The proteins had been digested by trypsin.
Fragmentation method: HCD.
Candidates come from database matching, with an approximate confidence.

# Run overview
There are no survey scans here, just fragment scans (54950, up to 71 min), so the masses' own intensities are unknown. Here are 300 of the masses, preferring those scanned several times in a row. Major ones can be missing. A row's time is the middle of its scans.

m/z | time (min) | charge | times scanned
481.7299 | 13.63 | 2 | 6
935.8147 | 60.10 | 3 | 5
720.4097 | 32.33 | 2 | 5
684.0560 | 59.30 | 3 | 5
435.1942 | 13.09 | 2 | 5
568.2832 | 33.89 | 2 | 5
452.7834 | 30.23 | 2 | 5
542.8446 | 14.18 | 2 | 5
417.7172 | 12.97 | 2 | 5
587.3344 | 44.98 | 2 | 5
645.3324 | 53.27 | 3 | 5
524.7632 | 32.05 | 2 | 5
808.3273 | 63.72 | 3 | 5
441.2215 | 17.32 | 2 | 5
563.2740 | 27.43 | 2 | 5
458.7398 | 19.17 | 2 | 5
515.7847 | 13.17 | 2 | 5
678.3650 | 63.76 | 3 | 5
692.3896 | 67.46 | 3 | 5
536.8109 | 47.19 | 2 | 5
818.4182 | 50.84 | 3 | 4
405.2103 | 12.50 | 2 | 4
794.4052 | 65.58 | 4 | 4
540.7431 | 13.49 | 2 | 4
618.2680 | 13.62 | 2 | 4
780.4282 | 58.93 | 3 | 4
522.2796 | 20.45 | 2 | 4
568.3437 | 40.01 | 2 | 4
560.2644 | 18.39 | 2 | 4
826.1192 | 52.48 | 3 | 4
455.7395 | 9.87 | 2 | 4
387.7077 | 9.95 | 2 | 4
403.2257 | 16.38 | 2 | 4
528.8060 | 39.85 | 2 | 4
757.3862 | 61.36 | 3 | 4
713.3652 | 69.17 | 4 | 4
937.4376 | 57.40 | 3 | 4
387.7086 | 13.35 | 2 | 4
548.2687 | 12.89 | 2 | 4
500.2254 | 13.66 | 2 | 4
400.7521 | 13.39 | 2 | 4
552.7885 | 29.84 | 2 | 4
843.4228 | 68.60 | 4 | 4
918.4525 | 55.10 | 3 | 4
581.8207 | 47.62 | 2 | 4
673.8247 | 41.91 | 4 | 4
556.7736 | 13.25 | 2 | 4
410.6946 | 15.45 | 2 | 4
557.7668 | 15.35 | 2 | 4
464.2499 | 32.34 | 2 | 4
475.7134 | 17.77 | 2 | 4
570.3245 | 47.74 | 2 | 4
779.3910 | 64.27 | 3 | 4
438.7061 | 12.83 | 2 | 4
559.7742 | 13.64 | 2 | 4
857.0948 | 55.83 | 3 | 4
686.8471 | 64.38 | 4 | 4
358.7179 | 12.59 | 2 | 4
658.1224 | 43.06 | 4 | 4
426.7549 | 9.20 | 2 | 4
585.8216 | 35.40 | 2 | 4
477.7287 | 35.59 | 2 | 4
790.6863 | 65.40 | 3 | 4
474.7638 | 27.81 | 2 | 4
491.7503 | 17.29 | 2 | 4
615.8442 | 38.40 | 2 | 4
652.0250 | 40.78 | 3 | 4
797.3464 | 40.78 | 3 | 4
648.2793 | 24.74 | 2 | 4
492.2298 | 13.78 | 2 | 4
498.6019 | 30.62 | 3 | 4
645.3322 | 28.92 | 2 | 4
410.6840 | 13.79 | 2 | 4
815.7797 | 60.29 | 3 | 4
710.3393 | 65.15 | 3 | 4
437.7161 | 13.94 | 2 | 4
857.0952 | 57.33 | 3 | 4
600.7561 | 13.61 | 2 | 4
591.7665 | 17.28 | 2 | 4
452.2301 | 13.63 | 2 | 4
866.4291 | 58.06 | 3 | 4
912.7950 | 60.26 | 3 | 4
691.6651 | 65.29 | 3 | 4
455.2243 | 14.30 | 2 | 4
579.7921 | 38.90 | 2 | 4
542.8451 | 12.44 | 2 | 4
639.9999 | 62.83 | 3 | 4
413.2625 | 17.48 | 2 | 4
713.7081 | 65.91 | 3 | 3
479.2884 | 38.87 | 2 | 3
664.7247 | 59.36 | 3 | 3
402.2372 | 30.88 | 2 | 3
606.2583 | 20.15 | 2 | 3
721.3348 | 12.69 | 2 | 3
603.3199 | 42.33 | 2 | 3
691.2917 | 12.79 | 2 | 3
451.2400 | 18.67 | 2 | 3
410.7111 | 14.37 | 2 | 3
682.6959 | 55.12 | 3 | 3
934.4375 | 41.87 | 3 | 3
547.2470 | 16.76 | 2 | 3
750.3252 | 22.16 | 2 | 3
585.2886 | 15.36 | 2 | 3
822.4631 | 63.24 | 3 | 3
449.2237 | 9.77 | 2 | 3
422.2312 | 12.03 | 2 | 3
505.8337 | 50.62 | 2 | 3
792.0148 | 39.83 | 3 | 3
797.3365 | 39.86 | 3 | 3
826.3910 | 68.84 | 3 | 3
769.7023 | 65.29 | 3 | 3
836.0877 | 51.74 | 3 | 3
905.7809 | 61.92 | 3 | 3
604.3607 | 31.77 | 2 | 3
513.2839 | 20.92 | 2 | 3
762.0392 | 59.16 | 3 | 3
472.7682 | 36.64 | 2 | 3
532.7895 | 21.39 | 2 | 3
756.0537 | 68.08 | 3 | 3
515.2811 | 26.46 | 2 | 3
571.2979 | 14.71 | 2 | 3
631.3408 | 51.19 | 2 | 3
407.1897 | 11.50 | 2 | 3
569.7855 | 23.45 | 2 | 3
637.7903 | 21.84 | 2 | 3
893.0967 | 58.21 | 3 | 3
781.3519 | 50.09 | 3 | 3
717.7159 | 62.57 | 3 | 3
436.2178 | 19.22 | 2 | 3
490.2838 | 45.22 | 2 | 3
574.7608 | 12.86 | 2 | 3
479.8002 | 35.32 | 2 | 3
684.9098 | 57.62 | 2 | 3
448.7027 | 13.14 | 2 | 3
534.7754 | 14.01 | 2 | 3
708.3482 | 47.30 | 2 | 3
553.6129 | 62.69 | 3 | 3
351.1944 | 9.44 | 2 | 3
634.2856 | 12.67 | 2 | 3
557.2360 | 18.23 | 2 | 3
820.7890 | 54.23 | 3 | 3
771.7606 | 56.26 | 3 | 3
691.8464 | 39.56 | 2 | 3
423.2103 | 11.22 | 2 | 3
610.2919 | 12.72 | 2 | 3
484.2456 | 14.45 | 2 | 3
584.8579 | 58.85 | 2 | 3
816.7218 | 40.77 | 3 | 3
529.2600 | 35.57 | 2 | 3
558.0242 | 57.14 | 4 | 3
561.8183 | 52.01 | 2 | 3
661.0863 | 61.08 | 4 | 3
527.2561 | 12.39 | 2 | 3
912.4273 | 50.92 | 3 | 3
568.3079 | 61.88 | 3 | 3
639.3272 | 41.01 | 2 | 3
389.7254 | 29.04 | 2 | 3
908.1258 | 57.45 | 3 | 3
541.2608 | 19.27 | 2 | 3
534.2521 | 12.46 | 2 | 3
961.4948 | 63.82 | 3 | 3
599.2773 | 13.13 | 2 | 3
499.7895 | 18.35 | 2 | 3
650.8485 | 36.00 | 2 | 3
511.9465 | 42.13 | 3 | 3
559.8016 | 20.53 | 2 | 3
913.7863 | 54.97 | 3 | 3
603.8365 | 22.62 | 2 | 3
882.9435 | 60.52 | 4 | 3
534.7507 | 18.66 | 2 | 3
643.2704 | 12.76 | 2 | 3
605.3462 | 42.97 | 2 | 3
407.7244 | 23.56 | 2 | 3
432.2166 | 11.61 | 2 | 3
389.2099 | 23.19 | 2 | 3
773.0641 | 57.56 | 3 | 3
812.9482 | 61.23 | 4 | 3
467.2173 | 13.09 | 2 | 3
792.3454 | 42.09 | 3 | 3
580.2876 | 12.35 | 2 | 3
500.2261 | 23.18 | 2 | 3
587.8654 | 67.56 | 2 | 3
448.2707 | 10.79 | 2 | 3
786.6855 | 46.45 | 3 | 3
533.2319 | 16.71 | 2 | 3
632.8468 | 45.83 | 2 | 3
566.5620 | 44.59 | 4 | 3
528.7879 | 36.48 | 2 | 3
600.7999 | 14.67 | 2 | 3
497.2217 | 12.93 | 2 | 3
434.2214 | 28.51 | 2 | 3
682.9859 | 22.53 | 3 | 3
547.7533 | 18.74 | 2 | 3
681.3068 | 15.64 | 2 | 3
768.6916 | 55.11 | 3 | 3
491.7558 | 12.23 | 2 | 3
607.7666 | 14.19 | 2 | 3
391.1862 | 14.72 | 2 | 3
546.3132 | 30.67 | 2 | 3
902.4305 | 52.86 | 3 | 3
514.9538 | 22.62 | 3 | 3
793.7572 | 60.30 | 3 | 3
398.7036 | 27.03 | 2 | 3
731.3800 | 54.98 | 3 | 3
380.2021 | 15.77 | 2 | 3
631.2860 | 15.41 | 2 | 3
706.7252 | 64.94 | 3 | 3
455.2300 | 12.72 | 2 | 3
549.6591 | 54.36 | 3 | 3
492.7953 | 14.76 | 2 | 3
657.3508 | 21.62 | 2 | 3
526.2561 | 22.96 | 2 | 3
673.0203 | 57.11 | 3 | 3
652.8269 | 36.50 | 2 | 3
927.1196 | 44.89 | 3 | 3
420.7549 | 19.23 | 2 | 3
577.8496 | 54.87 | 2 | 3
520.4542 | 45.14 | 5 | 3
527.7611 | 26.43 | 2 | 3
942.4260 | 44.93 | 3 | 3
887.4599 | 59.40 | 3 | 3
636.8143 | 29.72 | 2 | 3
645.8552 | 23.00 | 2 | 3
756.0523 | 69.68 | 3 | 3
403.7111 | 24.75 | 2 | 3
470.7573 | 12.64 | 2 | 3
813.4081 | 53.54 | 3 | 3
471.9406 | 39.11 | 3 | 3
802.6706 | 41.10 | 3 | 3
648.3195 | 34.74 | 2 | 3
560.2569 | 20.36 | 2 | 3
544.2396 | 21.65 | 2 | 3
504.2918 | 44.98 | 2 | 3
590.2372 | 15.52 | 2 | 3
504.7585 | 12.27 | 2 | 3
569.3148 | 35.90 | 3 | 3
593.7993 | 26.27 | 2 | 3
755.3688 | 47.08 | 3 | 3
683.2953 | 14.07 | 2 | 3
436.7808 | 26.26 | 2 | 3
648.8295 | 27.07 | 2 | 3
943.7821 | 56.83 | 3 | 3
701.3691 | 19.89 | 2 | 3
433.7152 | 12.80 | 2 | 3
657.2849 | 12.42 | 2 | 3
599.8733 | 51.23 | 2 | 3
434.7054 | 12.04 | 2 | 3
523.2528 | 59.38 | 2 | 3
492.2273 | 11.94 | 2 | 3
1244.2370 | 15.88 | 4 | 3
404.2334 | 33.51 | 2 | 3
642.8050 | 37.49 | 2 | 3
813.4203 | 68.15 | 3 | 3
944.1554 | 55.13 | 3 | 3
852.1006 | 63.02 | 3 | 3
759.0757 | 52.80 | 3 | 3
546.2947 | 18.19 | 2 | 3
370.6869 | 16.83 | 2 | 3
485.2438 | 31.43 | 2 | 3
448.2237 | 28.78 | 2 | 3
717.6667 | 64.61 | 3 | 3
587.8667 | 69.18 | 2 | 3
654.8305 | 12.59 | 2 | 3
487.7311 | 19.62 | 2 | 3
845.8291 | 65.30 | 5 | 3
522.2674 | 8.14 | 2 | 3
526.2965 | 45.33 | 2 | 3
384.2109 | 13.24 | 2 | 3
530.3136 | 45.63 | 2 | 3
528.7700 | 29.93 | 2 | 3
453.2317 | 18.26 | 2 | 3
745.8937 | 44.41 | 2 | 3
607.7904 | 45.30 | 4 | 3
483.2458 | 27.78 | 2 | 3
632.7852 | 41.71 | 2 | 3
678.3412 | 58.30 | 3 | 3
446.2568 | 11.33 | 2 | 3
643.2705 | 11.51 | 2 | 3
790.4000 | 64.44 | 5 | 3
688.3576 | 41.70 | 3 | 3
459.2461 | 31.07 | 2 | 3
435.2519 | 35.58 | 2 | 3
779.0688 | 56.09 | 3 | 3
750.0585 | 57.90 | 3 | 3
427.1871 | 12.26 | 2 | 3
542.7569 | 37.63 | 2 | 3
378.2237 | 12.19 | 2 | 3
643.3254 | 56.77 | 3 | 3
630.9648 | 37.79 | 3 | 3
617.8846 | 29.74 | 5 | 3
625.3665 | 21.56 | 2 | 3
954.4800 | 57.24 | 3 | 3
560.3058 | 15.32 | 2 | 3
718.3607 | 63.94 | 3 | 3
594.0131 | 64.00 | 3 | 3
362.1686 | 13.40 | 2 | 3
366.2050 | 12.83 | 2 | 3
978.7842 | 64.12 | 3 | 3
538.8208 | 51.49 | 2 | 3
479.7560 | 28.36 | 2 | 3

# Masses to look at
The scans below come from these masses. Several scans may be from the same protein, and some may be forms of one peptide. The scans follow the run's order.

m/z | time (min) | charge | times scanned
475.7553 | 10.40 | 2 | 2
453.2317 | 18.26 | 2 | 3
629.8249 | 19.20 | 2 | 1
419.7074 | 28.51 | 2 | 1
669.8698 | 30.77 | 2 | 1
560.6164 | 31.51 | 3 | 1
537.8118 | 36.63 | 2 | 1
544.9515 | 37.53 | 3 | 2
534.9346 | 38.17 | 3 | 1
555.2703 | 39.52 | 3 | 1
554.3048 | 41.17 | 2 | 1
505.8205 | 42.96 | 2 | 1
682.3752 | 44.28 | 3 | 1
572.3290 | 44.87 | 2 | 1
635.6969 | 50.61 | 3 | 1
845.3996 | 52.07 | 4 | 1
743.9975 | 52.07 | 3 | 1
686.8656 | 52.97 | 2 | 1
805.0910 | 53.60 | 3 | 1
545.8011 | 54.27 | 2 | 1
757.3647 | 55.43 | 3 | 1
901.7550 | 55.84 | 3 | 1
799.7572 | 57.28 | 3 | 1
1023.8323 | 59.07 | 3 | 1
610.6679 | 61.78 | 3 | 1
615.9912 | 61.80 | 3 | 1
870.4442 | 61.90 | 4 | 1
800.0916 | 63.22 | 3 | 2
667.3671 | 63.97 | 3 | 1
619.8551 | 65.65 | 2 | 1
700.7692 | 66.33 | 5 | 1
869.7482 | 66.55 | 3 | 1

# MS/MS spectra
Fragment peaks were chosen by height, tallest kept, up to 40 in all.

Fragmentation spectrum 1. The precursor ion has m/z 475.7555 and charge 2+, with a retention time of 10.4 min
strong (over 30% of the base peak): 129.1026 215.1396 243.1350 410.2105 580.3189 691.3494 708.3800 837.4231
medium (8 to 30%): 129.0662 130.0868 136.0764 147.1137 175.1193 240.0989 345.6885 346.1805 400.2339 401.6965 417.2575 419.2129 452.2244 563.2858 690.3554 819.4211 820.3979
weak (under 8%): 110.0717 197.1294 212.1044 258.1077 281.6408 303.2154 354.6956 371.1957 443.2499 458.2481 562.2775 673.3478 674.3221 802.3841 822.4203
Peak identities: [(147.11, "y1"), (303.22, "y2"), (417.26, "y3"), (580.32, "y4"), (708.38, "y5"), (354.70, "y5(2+)"), (837.42, "y6"), (419.21, "y6(2+)"), (243.14, "b2"), (371.20, "b3"), (129.10, "y1-H2O"), (130.09, "y1-NH3"), (400.23, "y3-NH3"), (691.35, "y5-NH3"), (346.18, "y5-NH3(2+)"), (819.42, "y6-H2O"), (820.40, "y6-NH3"), (410.21, "y6-H2O(2+)"), (215.14, "a2"), (240.10, "int EQ-H2O"), (258.11, "int EQ"), (562.28, "int QYNR"), (136.08, "Y immonium")]
Assignment: IEQYNRK
Estimated confidence: 0.90

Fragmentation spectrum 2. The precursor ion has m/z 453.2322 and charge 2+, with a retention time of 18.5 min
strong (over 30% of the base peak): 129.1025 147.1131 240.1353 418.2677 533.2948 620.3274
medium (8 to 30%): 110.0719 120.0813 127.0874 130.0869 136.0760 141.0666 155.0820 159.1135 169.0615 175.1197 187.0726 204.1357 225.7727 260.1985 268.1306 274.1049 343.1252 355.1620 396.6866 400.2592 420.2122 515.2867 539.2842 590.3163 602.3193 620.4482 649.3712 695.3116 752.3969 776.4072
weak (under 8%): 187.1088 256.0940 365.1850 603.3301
Peak identities: [(147.11, "y1"), (420.21, "y4"), (533.29, "y5"), (776.41, "y8"), (187.07, "b2"), (274.10, "b3"), (129.10, "y1-H2O"), (130.09, "y1-NH3"), (515.29, "y5-H2O"), (169.06, "b2-H2O"), (256.09, "b3-H2O"), (355.16, "b4-H2O")]
Assignment: EGSVLGSEK
Estimated confidence: 0.90

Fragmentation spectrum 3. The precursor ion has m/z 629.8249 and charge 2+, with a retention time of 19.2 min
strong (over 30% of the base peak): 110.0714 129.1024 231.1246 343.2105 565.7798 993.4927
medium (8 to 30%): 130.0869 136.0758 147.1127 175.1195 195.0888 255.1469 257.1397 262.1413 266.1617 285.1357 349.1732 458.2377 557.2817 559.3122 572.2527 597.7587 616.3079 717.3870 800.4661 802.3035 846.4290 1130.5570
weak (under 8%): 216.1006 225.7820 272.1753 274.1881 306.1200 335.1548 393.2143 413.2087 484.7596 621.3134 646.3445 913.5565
Peak identities: [(147.11, "y1"), (262.14, "y2"), (349.17, "y3"), (559.31, "y5"), (646.34, "y6"), (717.39, "y7"), (846.43, "y8"), (993.49, "y9"), (1130.56, "y10"), (565.78, "y10(2+)"), (266.16, "b2"), (129.10, "y1-H2O"), (130.09, "y1-NH3"), (621.31, "precursor-NH3(2+)"), (257.14, "int HF-CO"), (285.14, "int HF"), (413.21, "int PLSD"), (110.07, "H immonium")]
Assignment: KHFEASPLSDK
Estimated confidence: 0.99

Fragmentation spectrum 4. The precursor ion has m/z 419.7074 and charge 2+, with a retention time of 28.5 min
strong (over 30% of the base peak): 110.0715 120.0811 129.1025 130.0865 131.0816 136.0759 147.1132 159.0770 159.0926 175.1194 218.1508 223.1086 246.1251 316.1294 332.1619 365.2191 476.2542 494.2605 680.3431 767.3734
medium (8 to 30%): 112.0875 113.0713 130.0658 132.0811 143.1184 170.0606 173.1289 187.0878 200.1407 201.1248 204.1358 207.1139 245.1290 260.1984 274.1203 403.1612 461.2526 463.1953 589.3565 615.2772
Peak identities: [(147.11, "y1"), (218.15, "y2"), (365.22, "y3"), (494.26, "y4"), (680.34, "y5"), (159.08, "b2"), (129.10, "y1-H2O"), (130.09, "y1-NH3"), (200.14, "y2-H2O"), (201.12, "y2-NH3"), (476.25, "y4-H2O"), (332.16, "y5-NH3(2+)"), (131.08, "a2"), (316.13, "int WE"), (463.20, "int WEF"), (120.08, "F immonium"), (159.09, "W immonium")]
Assignment: SAWEFAK
Estimated confidence: 0.70
Other contenders: ASWEFAK (0.15)

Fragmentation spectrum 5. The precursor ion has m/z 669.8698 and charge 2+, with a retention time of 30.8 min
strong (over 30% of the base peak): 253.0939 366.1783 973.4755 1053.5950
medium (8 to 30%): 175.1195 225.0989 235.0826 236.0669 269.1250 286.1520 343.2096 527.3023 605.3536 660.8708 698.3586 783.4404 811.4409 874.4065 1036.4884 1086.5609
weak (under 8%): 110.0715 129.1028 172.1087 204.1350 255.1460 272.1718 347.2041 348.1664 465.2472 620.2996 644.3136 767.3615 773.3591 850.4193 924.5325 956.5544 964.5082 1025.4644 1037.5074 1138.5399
Peak identities: [(175.12, "y1"), (1053.60, "y9"), (527.30, "y9(2+)"), (605.35, "y10(2+)"), (286.15, "b2"), (964.51, "b8"), (269.13, "b2-NH3"), (366.18, "b3-NH3"), (660.87, "precursor-H2O(2+)")]
Assignment: ERPPELLETVR
Estimated confidence: 0.99

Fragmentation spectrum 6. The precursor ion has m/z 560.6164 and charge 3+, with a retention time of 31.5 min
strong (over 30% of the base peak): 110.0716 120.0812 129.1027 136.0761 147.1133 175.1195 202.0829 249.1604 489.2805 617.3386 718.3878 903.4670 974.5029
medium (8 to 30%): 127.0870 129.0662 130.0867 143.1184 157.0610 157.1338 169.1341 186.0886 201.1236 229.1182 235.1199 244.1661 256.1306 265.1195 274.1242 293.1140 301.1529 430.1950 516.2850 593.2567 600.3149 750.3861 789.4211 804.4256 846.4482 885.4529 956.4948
Peak identities: [(175.12, "y1"), (489.28, "y4"), (617.34, "y5"), (718.39, "y6"), (789.42, "y7"), (846.45, "y8"), (903.47, "y9"), (974.50, "y10"), (202.08, "b2"), (301.15, "b3"), (430.20, "b4"), (593.26, "b5"), (600.31, "y5-NH3"), (885.45, "y9-H2O"), (956.49, "y10-H2O"), (129.07, "int AG"), (186.09, "int AGG"), (201.12, "int SI"), (229.12, "int VE"), (265.12, "int EY-CO"), (293.11, "int EY"), (136.08, "Y immonium")]
Assignment: SNVEYIAGGATQNSIR
Estimated confidence: 0.99

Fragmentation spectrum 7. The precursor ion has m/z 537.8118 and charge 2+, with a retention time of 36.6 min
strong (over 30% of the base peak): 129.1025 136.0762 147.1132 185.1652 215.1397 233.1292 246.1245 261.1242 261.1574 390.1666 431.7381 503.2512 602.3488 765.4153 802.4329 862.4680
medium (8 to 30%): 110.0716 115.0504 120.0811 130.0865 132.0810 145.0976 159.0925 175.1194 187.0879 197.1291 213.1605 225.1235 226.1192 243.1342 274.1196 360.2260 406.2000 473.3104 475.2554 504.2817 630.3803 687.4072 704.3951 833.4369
Peak identities: [(147.11, "y1"), (261.16, "y2"), (360.23, "y3"), (473.31, "y4"), (602.35, "y5"), (765.42, "y6"), (862.47, "y7"), (431.74, "y7(2+)"), (213.16, "b2"), (129.10, "y1-H2O"), (130.09, "y1-NH3"), (185.17, "a2"), (197.13, "int VP"), (215.14, "int EI-CO"), (225.12, "int EI-H2O"), (233.13, "int PY-CO"), (243.13, "int EI"), (261.12, "int PY"), (390.17, "int PYE"), (406.20, "int YEI"), (503.25, "int PYEI"), (136.08, "Y immonium")]
Assignment: LVPYEIVNK
Estimated confidence: 0.99

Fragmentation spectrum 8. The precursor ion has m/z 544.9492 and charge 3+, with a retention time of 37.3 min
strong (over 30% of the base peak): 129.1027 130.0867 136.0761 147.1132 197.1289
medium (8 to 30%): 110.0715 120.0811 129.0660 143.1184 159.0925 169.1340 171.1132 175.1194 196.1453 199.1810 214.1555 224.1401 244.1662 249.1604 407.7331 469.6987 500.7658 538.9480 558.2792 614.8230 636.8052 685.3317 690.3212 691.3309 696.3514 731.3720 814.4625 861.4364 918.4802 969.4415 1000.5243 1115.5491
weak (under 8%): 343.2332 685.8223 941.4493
Peak identities: [(147.11, "y1"), (343.23, "y3"), (814.46, "y6"), (407.73, "y6(2+)"), (1000.52, "y8"), (500.77, "y8(2+)"), (1115.55, "y9"), (558.28, "y9(2+)"), (614.82, "y10(2+)"), (696.35, "y11(2+)"), (129.10, "y1-H2O"), (130.09, "y1-NH3"), (224.14, "b2-H2O"), (636.81, "b10-H2O(2+)"), (685.33, "b11-H2O(2+)"), (685.82, "b11-NH3(2+)"), (214.16, "a2"), (538.95, "precursor-H2O(3+)"), (169.13, "int PV-CO"), (197.13, "int PV"), (136.08, "Y immonium"), (159.09, "W immonium")]
Assignment: QLYIDGEWREPVK
Estimated confidence: 0.99

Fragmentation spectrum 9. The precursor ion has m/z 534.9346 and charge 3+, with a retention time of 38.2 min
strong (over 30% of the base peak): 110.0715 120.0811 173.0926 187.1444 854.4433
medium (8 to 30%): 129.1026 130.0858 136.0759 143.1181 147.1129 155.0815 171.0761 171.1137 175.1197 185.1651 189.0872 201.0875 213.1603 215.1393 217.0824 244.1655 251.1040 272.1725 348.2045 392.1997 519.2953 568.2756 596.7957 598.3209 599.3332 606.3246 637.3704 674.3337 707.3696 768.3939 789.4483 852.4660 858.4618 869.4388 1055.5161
Peak identities: [(175.12, "y1"), (568.28, "y4"), (768.39, "y6"), (869.44, "y7"), (1055.52, "y8"), (596.80, "y9(2+)"), (201.09, "b2"), (173.09, "a2"), (348.20, "int PLH"), (110.07, "H immonium"), (136.08, "Y immonium")]
Assignment: AEPLHWTSLEYTR
Estimated confidence: 0.99

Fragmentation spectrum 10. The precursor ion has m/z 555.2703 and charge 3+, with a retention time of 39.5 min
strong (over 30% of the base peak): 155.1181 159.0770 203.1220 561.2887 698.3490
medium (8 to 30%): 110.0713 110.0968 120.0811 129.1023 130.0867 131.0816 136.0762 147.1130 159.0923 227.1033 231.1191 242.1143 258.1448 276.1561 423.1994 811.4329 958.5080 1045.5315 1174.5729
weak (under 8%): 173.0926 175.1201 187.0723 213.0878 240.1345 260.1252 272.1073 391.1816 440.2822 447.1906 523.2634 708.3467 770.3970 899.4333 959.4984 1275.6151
Peak identities: [(147.11, "y1"), (276.16, "y2"), (391.18, "y3"), (561.29, "y5"), (698.35, "y6"), (811.43, "y7"), (958.51, "y8"), (1045.53, "y9"), (523.26, "y9(2+)"), (1174.57, "y10"), (1275.62, "y11"), (231.12, "b2"), (129.10, "y1-H2O"), (130.09, "y1-NH3"), (258.14, "y2-H2O"), (708.35, "y13-H2O(2+)"), (203.12, "a2"), (131.08, "int SA-CO"), (159.08, "int SA"), (173.09, "int AT"), (242.11, "int SAT-H2O"), (260.13, "int SAT"), (423.20, "int HGLD"), (110.07, "H immonium"), (120.08, "F immonium")]
Assignment: VMSATESFIHGLDEK
Estimated confidence: 0.99

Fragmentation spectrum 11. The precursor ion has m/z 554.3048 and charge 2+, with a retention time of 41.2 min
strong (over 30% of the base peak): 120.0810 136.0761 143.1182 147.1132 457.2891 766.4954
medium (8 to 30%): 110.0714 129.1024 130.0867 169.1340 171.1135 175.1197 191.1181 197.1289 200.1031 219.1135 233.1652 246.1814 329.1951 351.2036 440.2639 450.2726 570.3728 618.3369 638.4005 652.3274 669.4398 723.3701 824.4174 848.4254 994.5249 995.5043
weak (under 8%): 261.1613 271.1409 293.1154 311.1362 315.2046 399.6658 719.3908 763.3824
Peak identities: [(147.11, "y1"), (351.20, "y3"), (450.27, "y4"), (652.33, "y6"), (723.37, "y7"), (824.42, "y8"), (994.52, "y10"), (171.11, "b2"), (129.10, "y1-H2O"), (130.09, "y1-NH3"), (143.12, "a2"), (120.08, "F immonium")]
Assignment: IGLTASDVGFK
Estimated confidence: 0.99
Looks chimeric with: FAYEQAAIPVIPGRK (3+), giving b2 219.11, y4 457.29, y5 570.37, y6 669.44, y7 766.50

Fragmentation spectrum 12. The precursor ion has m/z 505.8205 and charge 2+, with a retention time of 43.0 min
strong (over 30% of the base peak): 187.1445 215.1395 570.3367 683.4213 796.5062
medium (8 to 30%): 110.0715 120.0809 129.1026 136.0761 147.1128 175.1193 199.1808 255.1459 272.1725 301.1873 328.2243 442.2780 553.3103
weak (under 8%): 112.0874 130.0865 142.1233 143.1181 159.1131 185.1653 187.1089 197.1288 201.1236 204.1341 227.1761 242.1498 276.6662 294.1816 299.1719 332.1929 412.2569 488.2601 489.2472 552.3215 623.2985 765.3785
Peak identities: [(175.12, "y1"), (272.17, "y2"), (442.28, "y4"), (570.34, "y5"), (683.42, "y6"), (796.51, "y7"), (215.14, "b2"), (328.22, "b3"), (255.15, "y2-NH3"), (553.31, "y5-NH3"), (197.13, "b2-H2O"), (187.14, "a2"), (199.18, "int IL-CO"), (227.18, "int IL"), (242.15, "int LQ"), (299.17, "int LQG"), (412.26, "int LLQG"), (112.09, "R-NH3 immonium")]
Assignment: TILLQGIPR
Estimated confidence: 0.99

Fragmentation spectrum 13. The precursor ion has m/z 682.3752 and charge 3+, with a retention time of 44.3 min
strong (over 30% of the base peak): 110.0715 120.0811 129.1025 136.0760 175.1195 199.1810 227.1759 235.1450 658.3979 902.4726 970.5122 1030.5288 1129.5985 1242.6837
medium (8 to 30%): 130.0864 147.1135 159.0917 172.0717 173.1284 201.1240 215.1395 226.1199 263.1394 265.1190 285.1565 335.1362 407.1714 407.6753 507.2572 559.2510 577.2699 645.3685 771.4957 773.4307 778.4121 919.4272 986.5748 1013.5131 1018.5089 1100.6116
Peak identities: [(175.12, "y1"), (645.37, "y5"), (773.43, "y6"), (902.47, "y7"), (1030.53, "y8"), (1129.60, "y9"), (1242.68, "y10"), (227.18, "b2"), (1013.51, "y8-NH3"), (507.26, "y8-NH3(2+)"), (199.18, "a2"), (172.07, "int GN"), (285.16, "int GNL"), (335.14, "int YGN"), (136.08, "Y immonium")]
Assignment: LLEYGNLLVQEQENVKR
Estimated confidence: 0.99

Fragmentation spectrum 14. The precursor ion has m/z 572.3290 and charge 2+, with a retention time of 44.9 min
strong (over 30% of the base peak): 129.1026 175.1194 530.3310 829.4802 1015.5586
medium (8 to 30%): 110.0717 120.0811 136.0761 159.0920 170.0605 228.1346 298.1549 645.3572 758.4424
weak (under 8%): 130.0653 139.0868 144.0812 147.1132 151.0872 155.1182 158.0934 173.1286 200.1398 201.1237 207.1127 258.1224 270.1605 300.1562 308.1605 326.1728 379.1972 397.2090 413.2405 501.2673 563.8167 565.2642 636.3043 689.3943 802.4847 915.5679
Peak identities: [(175.12, "y1"), (530.33, "y4"), (645.36, "y5"), (758.44, "y6"), (829.48, "y7"), (1015.56, "y8"), (158.09, "y1-NH3"), (298.15, "b2-NH3"), (563.82, "precursor-NH3(2+)"), (258.12, "int WA"), (300.16, "int ALD"), (413.24, "int ALDI"), (159.09, "W immonium")]
Assignment: KWALDILER
Estimated confidence: 0.99

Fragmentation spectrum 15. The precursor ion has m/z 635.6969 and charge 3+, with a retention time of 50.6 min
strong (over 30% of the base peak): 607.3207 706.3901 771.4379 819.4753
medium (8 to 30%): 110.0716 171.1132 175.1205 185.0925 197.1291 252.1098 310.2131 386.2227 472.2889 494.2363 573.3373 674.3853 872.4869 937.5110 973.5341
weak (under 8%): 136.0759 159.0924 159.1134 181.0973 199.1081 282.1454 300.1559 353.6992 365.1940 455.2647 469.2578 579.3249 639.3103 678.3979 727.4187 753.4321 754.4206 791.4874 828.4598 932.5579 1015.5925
Peak identities: [(175.12, "y1"), (472.29, "y4"), (573.34, "y5"), (674.39, "y6"), (771.44, "y7"), (386.22, "y7(2+)"), (872.49, "y8"), (973.53, "y9"), (252.11, "b2"), (365.19, "b3"), (494.24, "b4"), (607.32, "b5"), (706.39, "b6"), (353.70, "b6(2+)"), (819.48, "b7"), (932.56, "b8"), (455.26, "y4-NH3"), (753.43, "y7-H2O"), (1015.59, "b9-H2O"), (579.32, "a5"), (678.40, "a6"), (171.11, "int TP-CO"), (181.10, "int TP-H2O"), (199.11, "int TP"), (282.15, "int TTP-H2O"), (300.16, "int TTP"), (110.07, "H immonium")]
Assignment: HNIELVLLTTPTTPTVR
Estimated confidence: 0.99

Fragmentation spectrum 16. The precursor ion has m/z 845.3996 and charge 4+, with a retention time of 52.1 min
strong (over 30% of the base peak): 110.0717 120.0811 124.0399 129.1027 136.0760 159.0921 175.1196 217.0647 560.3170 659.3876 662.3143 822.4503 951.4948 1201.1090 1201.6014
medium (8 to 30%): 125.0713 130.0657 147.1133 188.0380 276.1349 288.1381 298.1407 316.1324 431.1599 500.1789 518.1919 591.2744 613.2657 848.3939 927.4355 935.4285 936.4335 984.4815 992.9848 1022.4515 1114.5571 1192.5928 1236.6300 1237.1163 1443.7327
Peak identities: [(175.12, "y1"), (591.27, "y5"), (662.31, "y6"), (848.39, "y7"), (935.43, "y8"), (1022.45, "y9"), (936.43, "b16(2+)"), (992.98, "b17(2+)"), (927.44, "b16-H2O(2+)"), (984.48, "b17-NH3(2+)"), (120.08, "F immonium"), (136.08, "Y immonium"), (159.09, "W immonium")]
Assignment: KNDATFPQRPM(+15.99)YVYGSIWDASSWATEEGR
Estimated confidence: 0.90

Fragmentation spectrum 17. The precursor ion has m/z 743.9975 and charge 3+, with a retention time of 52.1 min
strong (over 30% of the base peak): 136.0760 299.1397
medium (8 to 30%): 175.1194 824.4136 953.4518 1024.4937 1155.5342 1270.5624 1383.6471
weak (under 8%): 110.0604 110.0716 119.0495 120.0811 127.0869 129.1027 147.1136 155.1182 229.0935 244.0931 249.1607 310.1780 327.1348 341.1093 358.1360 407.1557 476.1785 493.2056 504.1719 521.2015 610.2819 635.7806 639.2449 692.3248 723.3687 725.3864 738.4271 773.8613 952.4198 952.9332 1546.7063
Peak identities: [(175.12, "y1"), (1155.53, "y9"), (1270.56, "y10"), (635.78, "y10(2+)"), (1383.65, "y11"), (692.32, "y11(2+)"), (1546.71, "y12"), (773.86, "y12(2+)"), (952.42, "y16(2+)"), (327.13, "b2"), (299.14, "a2"), (136.08, "Y immonium")]
Assignment: YYGGNEYIDEIENLTRSR and a potassium ion in place of a proton (+37.956 Da), position not fixed by the fragments
Estimated confidence: 0.40
Other contenders: anything else (0.60)

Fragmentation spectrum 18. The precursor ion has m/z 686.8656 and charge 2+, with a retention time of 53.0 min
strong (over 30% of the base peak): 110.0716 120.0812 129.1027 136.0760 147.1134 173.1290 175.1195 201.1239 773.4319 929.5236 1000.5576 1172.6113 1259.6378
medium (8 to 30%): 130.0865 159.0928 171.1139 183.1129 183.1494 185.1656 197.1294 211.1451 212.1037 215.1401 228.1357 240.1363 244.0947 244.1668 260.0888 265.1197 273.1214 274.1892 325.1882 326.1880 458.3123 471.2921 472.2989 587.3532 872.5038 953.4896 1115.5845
Peak identities: [(175.12, "y1"), (274.19, "y2"), (458.31, "y4"), (587.35, "y5"), (773.43, "y6"), (872.50, "y7"), (929.52, "y8"), (1000.56, "y9"), (1115.58, "y10"), (1172.61, "y11"), (1259.64, "y12"), (201.12, "b2"), (183.11, "b2-H2O"), (240.14, "b3-H2O"), (173.13, "a2"), (228.14, "int AGV"), (244.09, "int GDA"), (260.09, "int SGD"), (159.09, "W immonium")]
Assignment: LSGDAGVWEAIVR
Estimated confidence: 0.99

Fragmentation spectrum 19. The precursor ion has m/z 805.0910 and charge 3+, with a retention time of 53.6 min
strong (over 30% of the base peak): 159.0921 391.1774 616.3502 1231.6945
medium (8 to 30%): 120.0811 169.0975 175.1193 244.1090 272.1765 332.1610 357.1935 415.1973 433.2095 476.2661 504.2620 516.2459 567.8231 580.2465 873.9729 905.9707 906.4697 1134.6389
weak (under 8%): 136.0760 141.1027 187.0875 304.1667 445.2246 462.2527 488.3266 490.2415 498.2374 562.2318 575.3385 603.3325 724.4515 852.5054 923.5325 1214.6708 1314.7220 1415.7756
Peak identities: [(175.12, "y1"), (724.45, "y6"), (852.51, "y7"), (1134.64, "y10"), (567.82, "y10(2+)"), (1231.69, "y11"), (616.35, "y11(2+)"), (905.97, "y16(2+)"), (391.18, "b3"), (504.26, "b4"), (603.33, "b5"), (1214.67, "y11-NH3"), (1314.72, "y12-CH4SO"), (1415.78, "y13-CH4SO"), (873.97, "y16-CH4SO(2+)"), (187.09, "b2-H2O"), (476.27, "a4"), (575.34, "a5"), (141.10, "int PA-CO"), (169.10, "int PA"), (244.11, "int GW"), (332.16, "int PAY"), (357.19, "int GWI"), (433.21, "int PAYT"), (580.25, "int PAYTM(+15.99)"), (120.08, "F immonium"), (136.08, "Y immonium"), (159.09, "W immonium"), (906.47, "y16(2+) M+1")]
Assignment: FGWIVPAYTM(+15.99)PPNAQHVTVLR
Estimated confidence: 0.99

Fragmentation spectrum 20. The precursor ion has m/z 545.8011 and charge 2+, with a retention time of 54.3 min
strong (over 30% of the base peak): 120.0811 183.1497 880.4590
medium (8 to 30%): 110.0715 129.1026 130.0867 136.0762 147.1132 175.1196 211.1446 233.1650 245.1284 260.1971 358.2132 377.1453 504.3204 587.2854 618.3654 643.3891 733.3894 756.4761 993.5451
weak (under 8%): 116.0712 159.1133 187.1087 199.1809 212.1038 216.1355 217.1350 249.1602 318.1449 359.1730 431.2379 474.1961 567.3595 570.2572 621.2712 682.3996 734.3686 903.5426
Peak identities: [(147.11, "y1"), (260.20, "y2"), (504.32, "y4"), (618.37, "y5"), (733.39, "y6"), (880.46, "y7"), (993.55, "y8"), (211.14, "b2"), (358.21, "b3"), (587.29, "b5"), (129.10, "y1-H2O"), (130.09, "y1-NH3"), (570.26, "b5-NH3"), (183.15, "a2"), (212.10, "int NP"), (217.14, "int PF-CO"), (245.13, "int PF"), (359.17, "int NPF"), (377.15, "int FDN"), (474.20, "int FDNP"), (120.08, "F immonium")]
Assignment: PIFDNPFLK
Estimated confidence: 0.99

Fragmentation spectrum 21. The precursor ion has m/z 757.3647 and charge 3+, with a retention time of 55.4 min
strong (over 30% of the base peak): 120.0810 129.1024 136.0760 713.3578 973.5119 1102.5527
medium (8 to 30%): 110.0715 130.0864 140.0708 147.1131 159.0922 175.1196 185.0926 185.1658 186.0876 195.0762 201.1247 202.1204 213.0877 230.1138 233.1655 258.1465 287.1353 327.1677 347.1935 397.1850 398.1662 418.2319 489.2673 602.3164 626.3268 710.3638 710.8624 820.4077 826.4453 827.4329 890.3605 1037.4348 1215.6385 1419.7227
Peak identities: [(147.11, "y1"), (347.19, "y3"), (418.23, "y4"), (489.27, "y5"), (626.33, "y6"), (713.36, "y7"), (826.45, "y8"), (973.51, "y9"), (1102.55, "y10"), (1215.64, "y11"), (1419.72, "y13"), (710.36, "y13(2+)"), (820.41, "y15(2+)"), (230.11, "b2"), (287.14, "b3"), (129.10, "y1-H2O"), (130.09, "y1-NH3"), (258.15, "y2-H2O"), (213.09, "b2-NH3"), (397.19, "b4-H2O"), (398.17, "b4-NH3"), (890.36, "b9-H2O"), (1037.43, "b10-H2O"), (202.12, "a2"), (186.09, "int GQ"), (201.12, "int IS"), (110.07, "H immonium"), (120.08, "F immonium"), (136.08, "Y immonium"), (710.86, "y13(2+) M+1")]
Assignment: QTGQSEGYGFIEFISHAAAEK
Estimated confidence: 0.99

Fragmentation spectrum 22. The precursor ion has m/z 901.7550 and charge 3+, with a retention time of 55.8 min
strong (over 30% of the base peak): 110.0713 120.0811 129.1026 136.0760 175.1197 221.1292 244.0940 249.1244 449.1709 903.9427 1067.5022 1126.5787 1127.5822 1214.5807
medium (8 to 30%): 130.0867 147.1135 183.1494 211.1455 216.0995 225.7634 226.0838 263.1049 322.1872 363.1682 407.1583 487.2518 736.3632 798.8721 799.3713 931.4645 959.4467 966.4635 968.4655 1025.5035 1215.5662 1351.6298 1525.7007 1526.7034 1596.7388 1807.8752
Peak identities: [(175.12, "y1"), (322.19, "y2"), (736.36, "y6"), (966.46, "y8"), (1067.50, "y9"), (1214.58, "y10"), (1351.63, "y11"), (1525.70, "y13"), (1596.74, "y14"), (798.87, "y14(2+)"), (903.94, "y16(2+)"), (968.47, "y17(2+)"), (249.12, "b2"), (363.17, "b3"), (959.45, "y17-H2O(2+)"), (221.13, "a2"), (183.15, "int PL-CO"), (211.15, "int PL"), (216.10, "int NE-CO"), (226.08, "int NE-H2O"), (244.09, "int NE"), (407.16, "int NEY"), (110.07, "H immonium"), (120.08, "F immonium"), (136.08, "Y immonium"), (799.37, "y14(2+) M+1"), (1526.70, "y13 M+1")]
Assignment: TFNEYLEPLASSHFTTEGEVEFR
Estimated confidence: 0.99

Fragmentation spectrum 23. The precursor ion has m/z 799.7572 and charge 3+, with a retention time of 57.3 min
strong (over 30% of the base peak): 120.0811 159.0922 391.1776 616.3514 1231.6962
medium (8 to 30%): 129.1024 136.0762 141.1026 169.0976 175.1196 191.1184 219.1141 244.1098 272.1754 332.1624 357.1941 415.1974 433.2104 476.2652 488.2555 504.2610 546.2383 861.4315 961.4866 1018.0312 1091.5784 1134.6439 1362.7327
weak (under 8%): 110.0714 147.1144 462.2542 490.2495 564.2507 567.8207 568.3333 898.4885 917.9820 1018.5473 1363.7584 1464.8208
Relative to scan 19, the neutral mass is about 16.00 Da lighter. Recurring here: scan 19's b3, b4, y1, y10, y10(2+), y11 and y11(2+).
Peak identities: [(175.12, "y1"), (1134.64, "y10"), (567.82, "y10(2+)"), (1231.70, "y11"), (616.35, "y11(2+)"), (1362.73, "y12"), (391.18, "b3"), (504.26, "b4"), (476.27, "a4"), (141.10, "int PA-CO"), (169.10, "int PA"), (244.11, "int GW"), (332.16, "int PAY"), (357.19, "int GWI"), (433.21, "int PAYT"), (564.25, "int PAYTM"), (110.07, "H immonium"), (120.08, "F immonium"), (136.08, "Y immonium"), (159.09, "W immonium")]
Assignment: FGWIVPAYTMPPNAQHVTVLR
Estimated confidence: 0.90

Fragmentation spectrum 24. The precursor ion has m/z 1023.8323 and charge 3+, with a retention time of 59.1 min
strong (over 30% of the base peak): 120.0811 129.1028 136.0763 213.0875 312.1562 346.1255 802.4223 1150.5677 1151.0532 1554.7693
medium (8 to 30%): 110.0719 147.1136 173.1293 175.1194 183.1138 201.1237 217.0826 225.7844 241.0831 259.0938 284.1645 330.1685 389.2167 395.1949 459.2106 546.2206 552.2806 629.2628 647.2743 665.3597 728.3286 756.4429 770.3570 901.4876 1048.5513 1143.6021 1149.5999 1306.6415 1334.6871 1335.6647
Peak identities: [(147.11, "y1"), (389.22, "y4"), (552.28, "y5"), (665.36, "y6"), (802.42, "y7"), (901.49, "y8"), (1048.55, "y9"), (1149.60, "y10"), (1334.69, "y12"), (1554.77, "y14"), (1150.57, "y21(2+)"), (201.12, "b2"), (330.17, "b3"), (459.21, "b4"), (770.36, "b7"), (129.10, "y1-H2O"), (183.11, "b2-H2O"), (312.16, "b3-H2O"), (173.13, "a2"), (213.09, "int PD"), (217.08, "int SE"), (241.08, "int EE-H2O"), (259.09, "int EE"), (346.13, "int SEE"), (546.22, "int PDFGE"), (110.07, "H immonium"), (120.08, "F immonium"), (136.08, "Y immonium")]
Assignment: LSEEPDVPDFGETVGYNATFVHLYNAGK
Estimated confidence: 0.90

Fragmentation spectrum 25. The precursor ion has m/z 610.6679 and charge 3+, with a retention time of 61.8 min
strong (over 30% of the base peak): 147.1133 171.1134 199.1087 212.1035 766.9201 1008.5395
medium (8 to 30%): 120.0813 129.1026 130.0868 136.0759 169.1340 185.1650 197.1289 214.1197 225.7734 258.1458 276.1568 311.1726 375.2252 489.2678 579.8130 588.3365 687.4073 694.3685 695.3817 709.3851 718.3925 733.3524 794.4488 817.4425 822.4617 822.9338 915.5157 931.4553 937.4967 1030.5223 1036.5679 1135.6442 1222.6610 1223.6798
Peak identities: [(147.11, "y1"), (276.16, "y2"), (375.23, "y3"), (489.27, "y4"), (588.34, "y5"), (687.41, "y6"), (937.50, "y8"), (1036.57, "y9"), (1135.64, "y10"), (1222.66, "y11"), (718.39, "y13(2+)"), (766.92, "y14(2+)"), (817.44, "y15(2+)"), (197.13, "b2"), (695.38, "b7"), (794.45, "b8"), (1030.52, "b10"), (129.10, "y1-H2O"), (130.09, "y1-NH3"), (258.15, "y2-H2O"), (709.39, "y13-H2O(2+)"), (169.13, "a2"), (171.11, "int PT-CO"), (199.11, "int PT"), (212.10, "int PN"), (214.12, "int NV"), (311.17, "int PNV")]
Assignment: VPTPNVSVVDLVVNVEK with a sodium ion in place of a proton (+21.982 Da); the site is not settled
Estimated confidence: 0.90

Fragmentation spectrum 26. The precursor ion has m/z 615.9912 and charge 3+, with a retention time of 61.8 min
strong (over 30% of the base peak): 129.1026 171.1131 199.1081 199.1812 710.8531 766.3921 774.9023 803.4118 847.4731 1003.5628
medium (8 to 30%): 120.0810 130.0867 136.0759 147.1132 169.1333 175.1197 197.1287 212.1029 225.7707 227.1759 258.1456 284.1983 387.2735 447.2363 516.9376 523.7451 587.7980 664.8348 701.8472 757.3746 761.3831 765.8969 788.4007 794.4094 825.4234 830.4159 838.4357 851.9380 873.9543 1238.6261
Peak identities: [(147.11, "y1"), (1238.63, "y11"), (774.90, "y14(2+)"), (516.94, "y14(3+)"), (825.42, "y15(2+)"), (873.95, "y16(2+)"), (197.13, "b2"), (129.10, "y1-H2O"), (130.09, "y1-NH3"), (258.15, "y2-H2O"), (765.90, "y14-H2O(2+)"), (766.39, "y14-NH3(2+)"), (169.13, "a2")]
Assignment: VPTPNVSVVDLVVNVEK, carrying a calcium ion in place of two protons (+37.947 Da) at an undetermined site
Estimated confidence: 0.40
Other contenders: anything else (0.60)

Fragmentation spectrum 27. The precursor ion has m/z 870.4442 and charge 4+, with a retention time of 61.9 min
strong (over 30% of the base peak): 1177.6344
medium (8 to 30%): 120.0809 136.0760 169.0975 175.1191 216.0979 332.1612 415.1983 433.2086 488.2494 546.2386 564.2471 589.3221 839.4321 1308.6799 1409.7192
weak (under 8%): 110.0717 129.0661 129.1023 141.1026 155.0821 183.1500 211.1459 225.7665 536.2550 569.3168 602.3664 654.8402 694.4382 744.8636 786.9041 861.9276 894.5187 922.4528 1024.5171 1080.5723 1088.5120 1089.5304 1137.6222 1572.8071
Peak identities: [(175.12, "y1"), (602.37, "y6"), (1088.51, "y10"), (744.86, "y14(2+)"), (216.10, "b2"), (1024.52, "y10-CH4SO"), (536.26, "y10-NH3(2+)"), (110.07, "H immonium"), (136.08, "Y immonium")]
Assignment: TNPLVSVLHLYDVANTPGVTADISHM(+15.99)DTGAVVR
Estimated confidence: 0.60
Other contenders: anything else (0.40)

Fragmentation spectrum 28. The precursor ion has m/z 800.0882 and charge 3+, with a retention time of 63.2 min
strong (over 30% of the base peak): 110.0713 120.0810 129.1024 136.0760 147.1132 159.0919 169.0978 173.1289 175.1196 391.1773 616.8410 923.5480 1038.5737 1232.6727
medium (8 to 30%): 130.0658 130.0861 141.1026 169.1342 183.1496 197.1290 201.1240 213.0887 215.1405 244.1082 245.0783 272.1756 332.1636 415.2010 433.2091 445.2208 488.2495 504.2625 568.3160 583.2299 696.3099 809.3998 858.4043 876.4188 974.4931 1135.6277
Peak identities: [(175.12, "y1"), (923.55, "y8"), (1038.57, "y9"), (1135.63, "y10"), (568.32, "y10(2+)"), (1232.67, "y11"), (616.84, "y11(2+)"), (391.18, "b3"), (504.26, "b4"), (141.10, "int PA-CO"), (169.10, "int PA"), (169.13, "int VP-CO"), (173.13, "int VT-CO"), (197.13, "int VP"), (201.12, "int VT"), (213.09, "int PD"), (244.11, "int GW"), (332.16, "int PAY"), (433.21, "int PAYT"), (110.07, "H immonium"), (120.08, "F immonium"), (136.08, "Y immonium"), (159.09, "W immonium")]
Assignment: FGWIVPAYTMPPDAQHVTVLR
Estimated confidence: 0.85
Other contenders: anything else (0.15)
From: Glutamate decarboxylase (LOC123095925, W5DRS3)

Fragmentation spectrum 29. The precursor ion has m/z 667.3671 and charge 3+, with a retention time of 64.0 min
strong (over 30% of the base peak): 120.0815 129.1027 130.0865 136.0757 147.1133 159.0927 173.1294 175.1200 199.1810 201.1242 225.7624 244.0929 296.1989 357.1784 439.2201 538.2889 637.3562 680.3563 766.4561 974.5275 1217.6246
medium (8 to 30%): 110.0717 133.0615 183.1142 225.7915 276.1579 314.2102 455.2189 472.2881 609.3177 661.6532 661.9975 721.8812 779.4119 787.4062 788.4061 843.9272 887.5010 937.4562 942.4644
Peak identities: [(147.11, "y1"), (276.16, "y2"), (439.22, "y3"), (538.29, "y4"), (637.36, "y5"), (887.50, "y7"), (974.53, "y8"), (1217.62, "y10"), (609.32, "y10(2+)"), (787.41, "y13(2+)"), (201.12, "b2"), (314.21, "b3"), (129.10, "y1-H2O"), (130.09, "y1-NH3"), (183.11, "b2-H2O"), (296.20, "b3-H2O"), (173.13, "a2"), (244.09, "int DQ"), (357.18, "int LDQ"), (110.07, "H immonium"), (136.08, "Y immonium"), (159.09, "W immonium")]
Assignment: LSLLDQIGWSHLVVYEK
Estimated confidence: 0.99

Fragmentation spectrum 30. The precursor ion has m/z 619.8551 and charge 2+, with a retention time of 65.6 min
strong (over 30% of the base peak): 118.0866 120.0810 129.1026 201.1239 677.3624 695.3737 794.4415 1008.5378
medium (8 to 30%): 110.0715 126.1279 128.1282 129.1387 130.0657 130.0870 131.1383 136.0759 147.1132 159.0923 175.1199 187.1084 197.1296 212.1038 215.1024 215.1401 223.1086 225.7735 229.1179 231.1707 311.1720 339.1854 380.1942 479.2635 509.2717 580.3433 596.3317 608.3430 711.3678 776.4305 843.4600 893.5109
Against scan 25, this peptide measures about 591.29 Da lighter. Recurring here: that scan's b2, b7 and b8.
Peak identities: [(118.09, "y1"), (231.17, "y2"), (197.13, "b2"), (509.27, "b5"), (608.34, "b6"), (695.37, "b7"), (794.44, "b8"), (893.51, "b9"), (1008.54, "b10"), (677.36, "b7-H2O"), (776.43, "b8-H2O"), (580.34, "a6"), (187.11, "int VS"), (201.12, "int DL-CO"), (212.10, "int PN"), (215.10, "int VD"), (229.12, "int DL"), (311.17, "int PNV")]
Assignment: VPTPNVSVVDLV
Estimated confidence: 0.99
From: Glyceraldehyde-3-phosphate dehydrogenase (CFC21_024021, A0A9R1EV54)

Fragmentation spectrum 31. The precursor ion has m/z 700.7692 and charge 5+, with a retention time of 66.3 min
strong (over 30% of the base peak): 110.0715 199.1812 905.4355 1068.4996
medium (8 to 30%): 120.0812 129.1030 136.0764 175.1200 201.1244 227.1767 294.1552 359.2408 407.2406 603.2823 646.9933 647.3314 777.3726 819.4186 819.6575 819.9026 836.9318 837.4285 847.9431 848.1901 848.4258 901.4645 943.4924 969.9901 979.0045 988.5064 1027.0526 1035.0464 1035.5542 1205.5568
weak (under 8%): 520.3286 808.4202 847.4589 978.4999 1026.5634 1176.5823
Peak identities: [(175.12, "y1"), (359.24, "y3"), (777.37, "y7"), (848.43, "y8"), (905.44, "y9"), (1068.50, "y10"), (1205.56, "y11"), (603.28, "y11(2+)"), (836.93, "y16(2+)"), (901.46, "y17(2+)"), (969.99, "y18(2+)"), (646.99, "y18(3+)"), (227.18, "b2"), (520.33, "b5"), (199.18, "a2"), (294.16, "int GVH"), (407.24, "int LGVH"), (110.07, "H immonium"), (136.08, "Y immonium"), (647.33, "y18(3+) M+1"), (837.43, "y16(2+) M+1")]
Assignment: ILGVHIM(+15.99)SPNAGELIHEAVLALHYGASSEDIAR
Estimated confidence: 0.90

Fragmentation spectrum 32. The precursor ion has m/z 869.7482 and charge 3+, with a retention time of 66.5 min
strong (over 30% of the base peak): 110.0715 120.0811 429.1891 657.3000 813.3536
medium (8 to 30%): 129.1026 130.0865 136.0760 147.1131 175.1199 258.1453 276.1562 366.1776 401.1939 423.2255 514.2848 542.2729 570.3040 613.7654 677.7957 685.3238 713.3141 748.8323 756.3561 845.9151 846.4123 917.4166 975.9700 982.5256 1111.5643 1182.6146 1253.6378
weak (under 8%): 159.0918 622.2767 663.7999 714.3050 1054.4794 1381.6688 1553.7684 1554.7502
Peak identities: [(147.11, "y1"), (276.16, "y2"), (423.23, "y3"), (685.32, "y5"), (756.36, "y6"), (982.53, "y8"), (1111.56, "y9"), (1182.61, "y10"), (1253.64, "y11"), (845.92, "y15(2+)"), (975.97, "y17(2+)"), (429.19, "b4"), (542.27, "b5"), (657.30, "b6"), (917.42, "b8"), (1054.48, "b9"), (613.77, "b11(2+)"), (677.80, "b12(2+)"), (713.31, "b13(2+)"), (748.83, "b14(2+)"), (813.35, "b15(2+)"), (129.10, "y1-H2O"), (130.09, "y1-NH3"), (258.15, "y2-H2O"), (401.19, "a4"), (366.18, "int HID"), (110.07, "H immonium"), (120.08, "F immonium"), (136.08, "Y immonium"), (846.41, "y15(2+) M+1")]
Assignment: SGFHIDPYHGDQAAELLADFFEK
Estimated confidence: 0.90

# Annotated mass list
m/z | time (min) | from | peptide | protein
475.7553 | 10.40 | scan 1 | IEQYNRK | -
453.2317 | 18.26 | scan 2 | EGSVLGSEK | -
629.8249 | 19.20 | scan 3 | KHFEASPLSDK | -
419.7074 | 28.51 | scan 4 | SAWEFAK (uncertain) | -
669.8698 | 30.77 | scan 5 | ERPPELLETVR | -
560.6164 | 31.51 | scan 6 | SNVEYIAGGATQNSIR | -
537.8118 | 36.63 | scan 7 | LVPYEIVNK | -
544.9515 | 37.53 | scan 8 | QLYIDGEWREPVK | -
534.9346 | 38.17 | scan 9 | AEPLHWTSLEYTR | -
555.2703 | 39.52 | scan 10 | VMSATESFIHGLDEK | -
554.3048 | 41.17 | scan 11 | IGLTASDVGFK | -
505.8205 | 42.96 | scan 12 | TILLQGIPR | -
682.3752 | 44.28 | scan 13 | LLEYGNLLVQEQENVKR | -
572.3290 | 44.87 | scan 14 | KWALDILER | -
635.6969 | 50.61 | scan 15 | HNIELVLLTTPTTPTVR | -
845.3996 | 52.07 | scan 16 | KNDATFPQRPM(+15.99)YVYGSIWDASSWATEEGR | -
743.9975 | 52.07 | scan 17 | YYGGNEYIDEIENLTRSR with a potassium ion in place of a proton (+37.956 Da); the site is not settled (only a guess) | -
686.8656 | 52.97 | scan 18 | LSGDAGVWEAIVR | -
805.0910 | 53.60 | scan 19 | FGWIVPAYTM(+15.99)PPNAQHVTVLR | -
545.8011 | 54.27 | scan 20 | PIFDNPFLK | -
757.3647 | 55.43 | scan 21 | QTGQSEGYGFIEFISHAAAEK | -
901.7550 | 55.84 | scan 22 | TFNEYLEPLASSHFTTEGEVEFR | -
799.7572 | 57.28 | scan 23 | FGWIVPAYTMPPNAQHVTVLR | -
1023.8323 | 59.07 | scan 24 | LSEEPDVPDFGETVGYNATFVHLYNAGK | -
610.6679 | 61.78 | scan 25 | VPTPNVSVVDLVVNVEK, carrying a sodium ion in place of a proton (+21.982 Da) at an undetermined site | -
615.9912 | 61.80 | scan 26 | VPTPNVSVVDLVVNVEK + a calcium ion in place of two protons (+37.947 Da) (site open) (only a guess) | -
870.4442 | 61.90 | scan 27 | TNPLVSVLHLYDVANTPGVTADISHM(+15.99)DTGAVVR (uncertain) | -
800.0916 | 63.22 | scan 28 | FGWIVPAYTMPPDAQHVTVLR | Glutamate decarboxylase (W5DRS3)
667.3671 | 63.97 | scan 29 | LSLLDQIGWSHLVVYEK | -
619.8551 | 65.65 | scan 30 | VPTPNVSVVDLV | Glyceraldehyde-3-phosphate dehydrogenase (A0A9R1EV54)
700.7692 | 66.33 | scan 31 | ILGVHIM(+15.99)SPNAGELIHEAVLALHYGASSEDIAR | -
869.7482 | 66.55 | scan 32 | SGFHIDPYHGDQAAELLADFFEK | -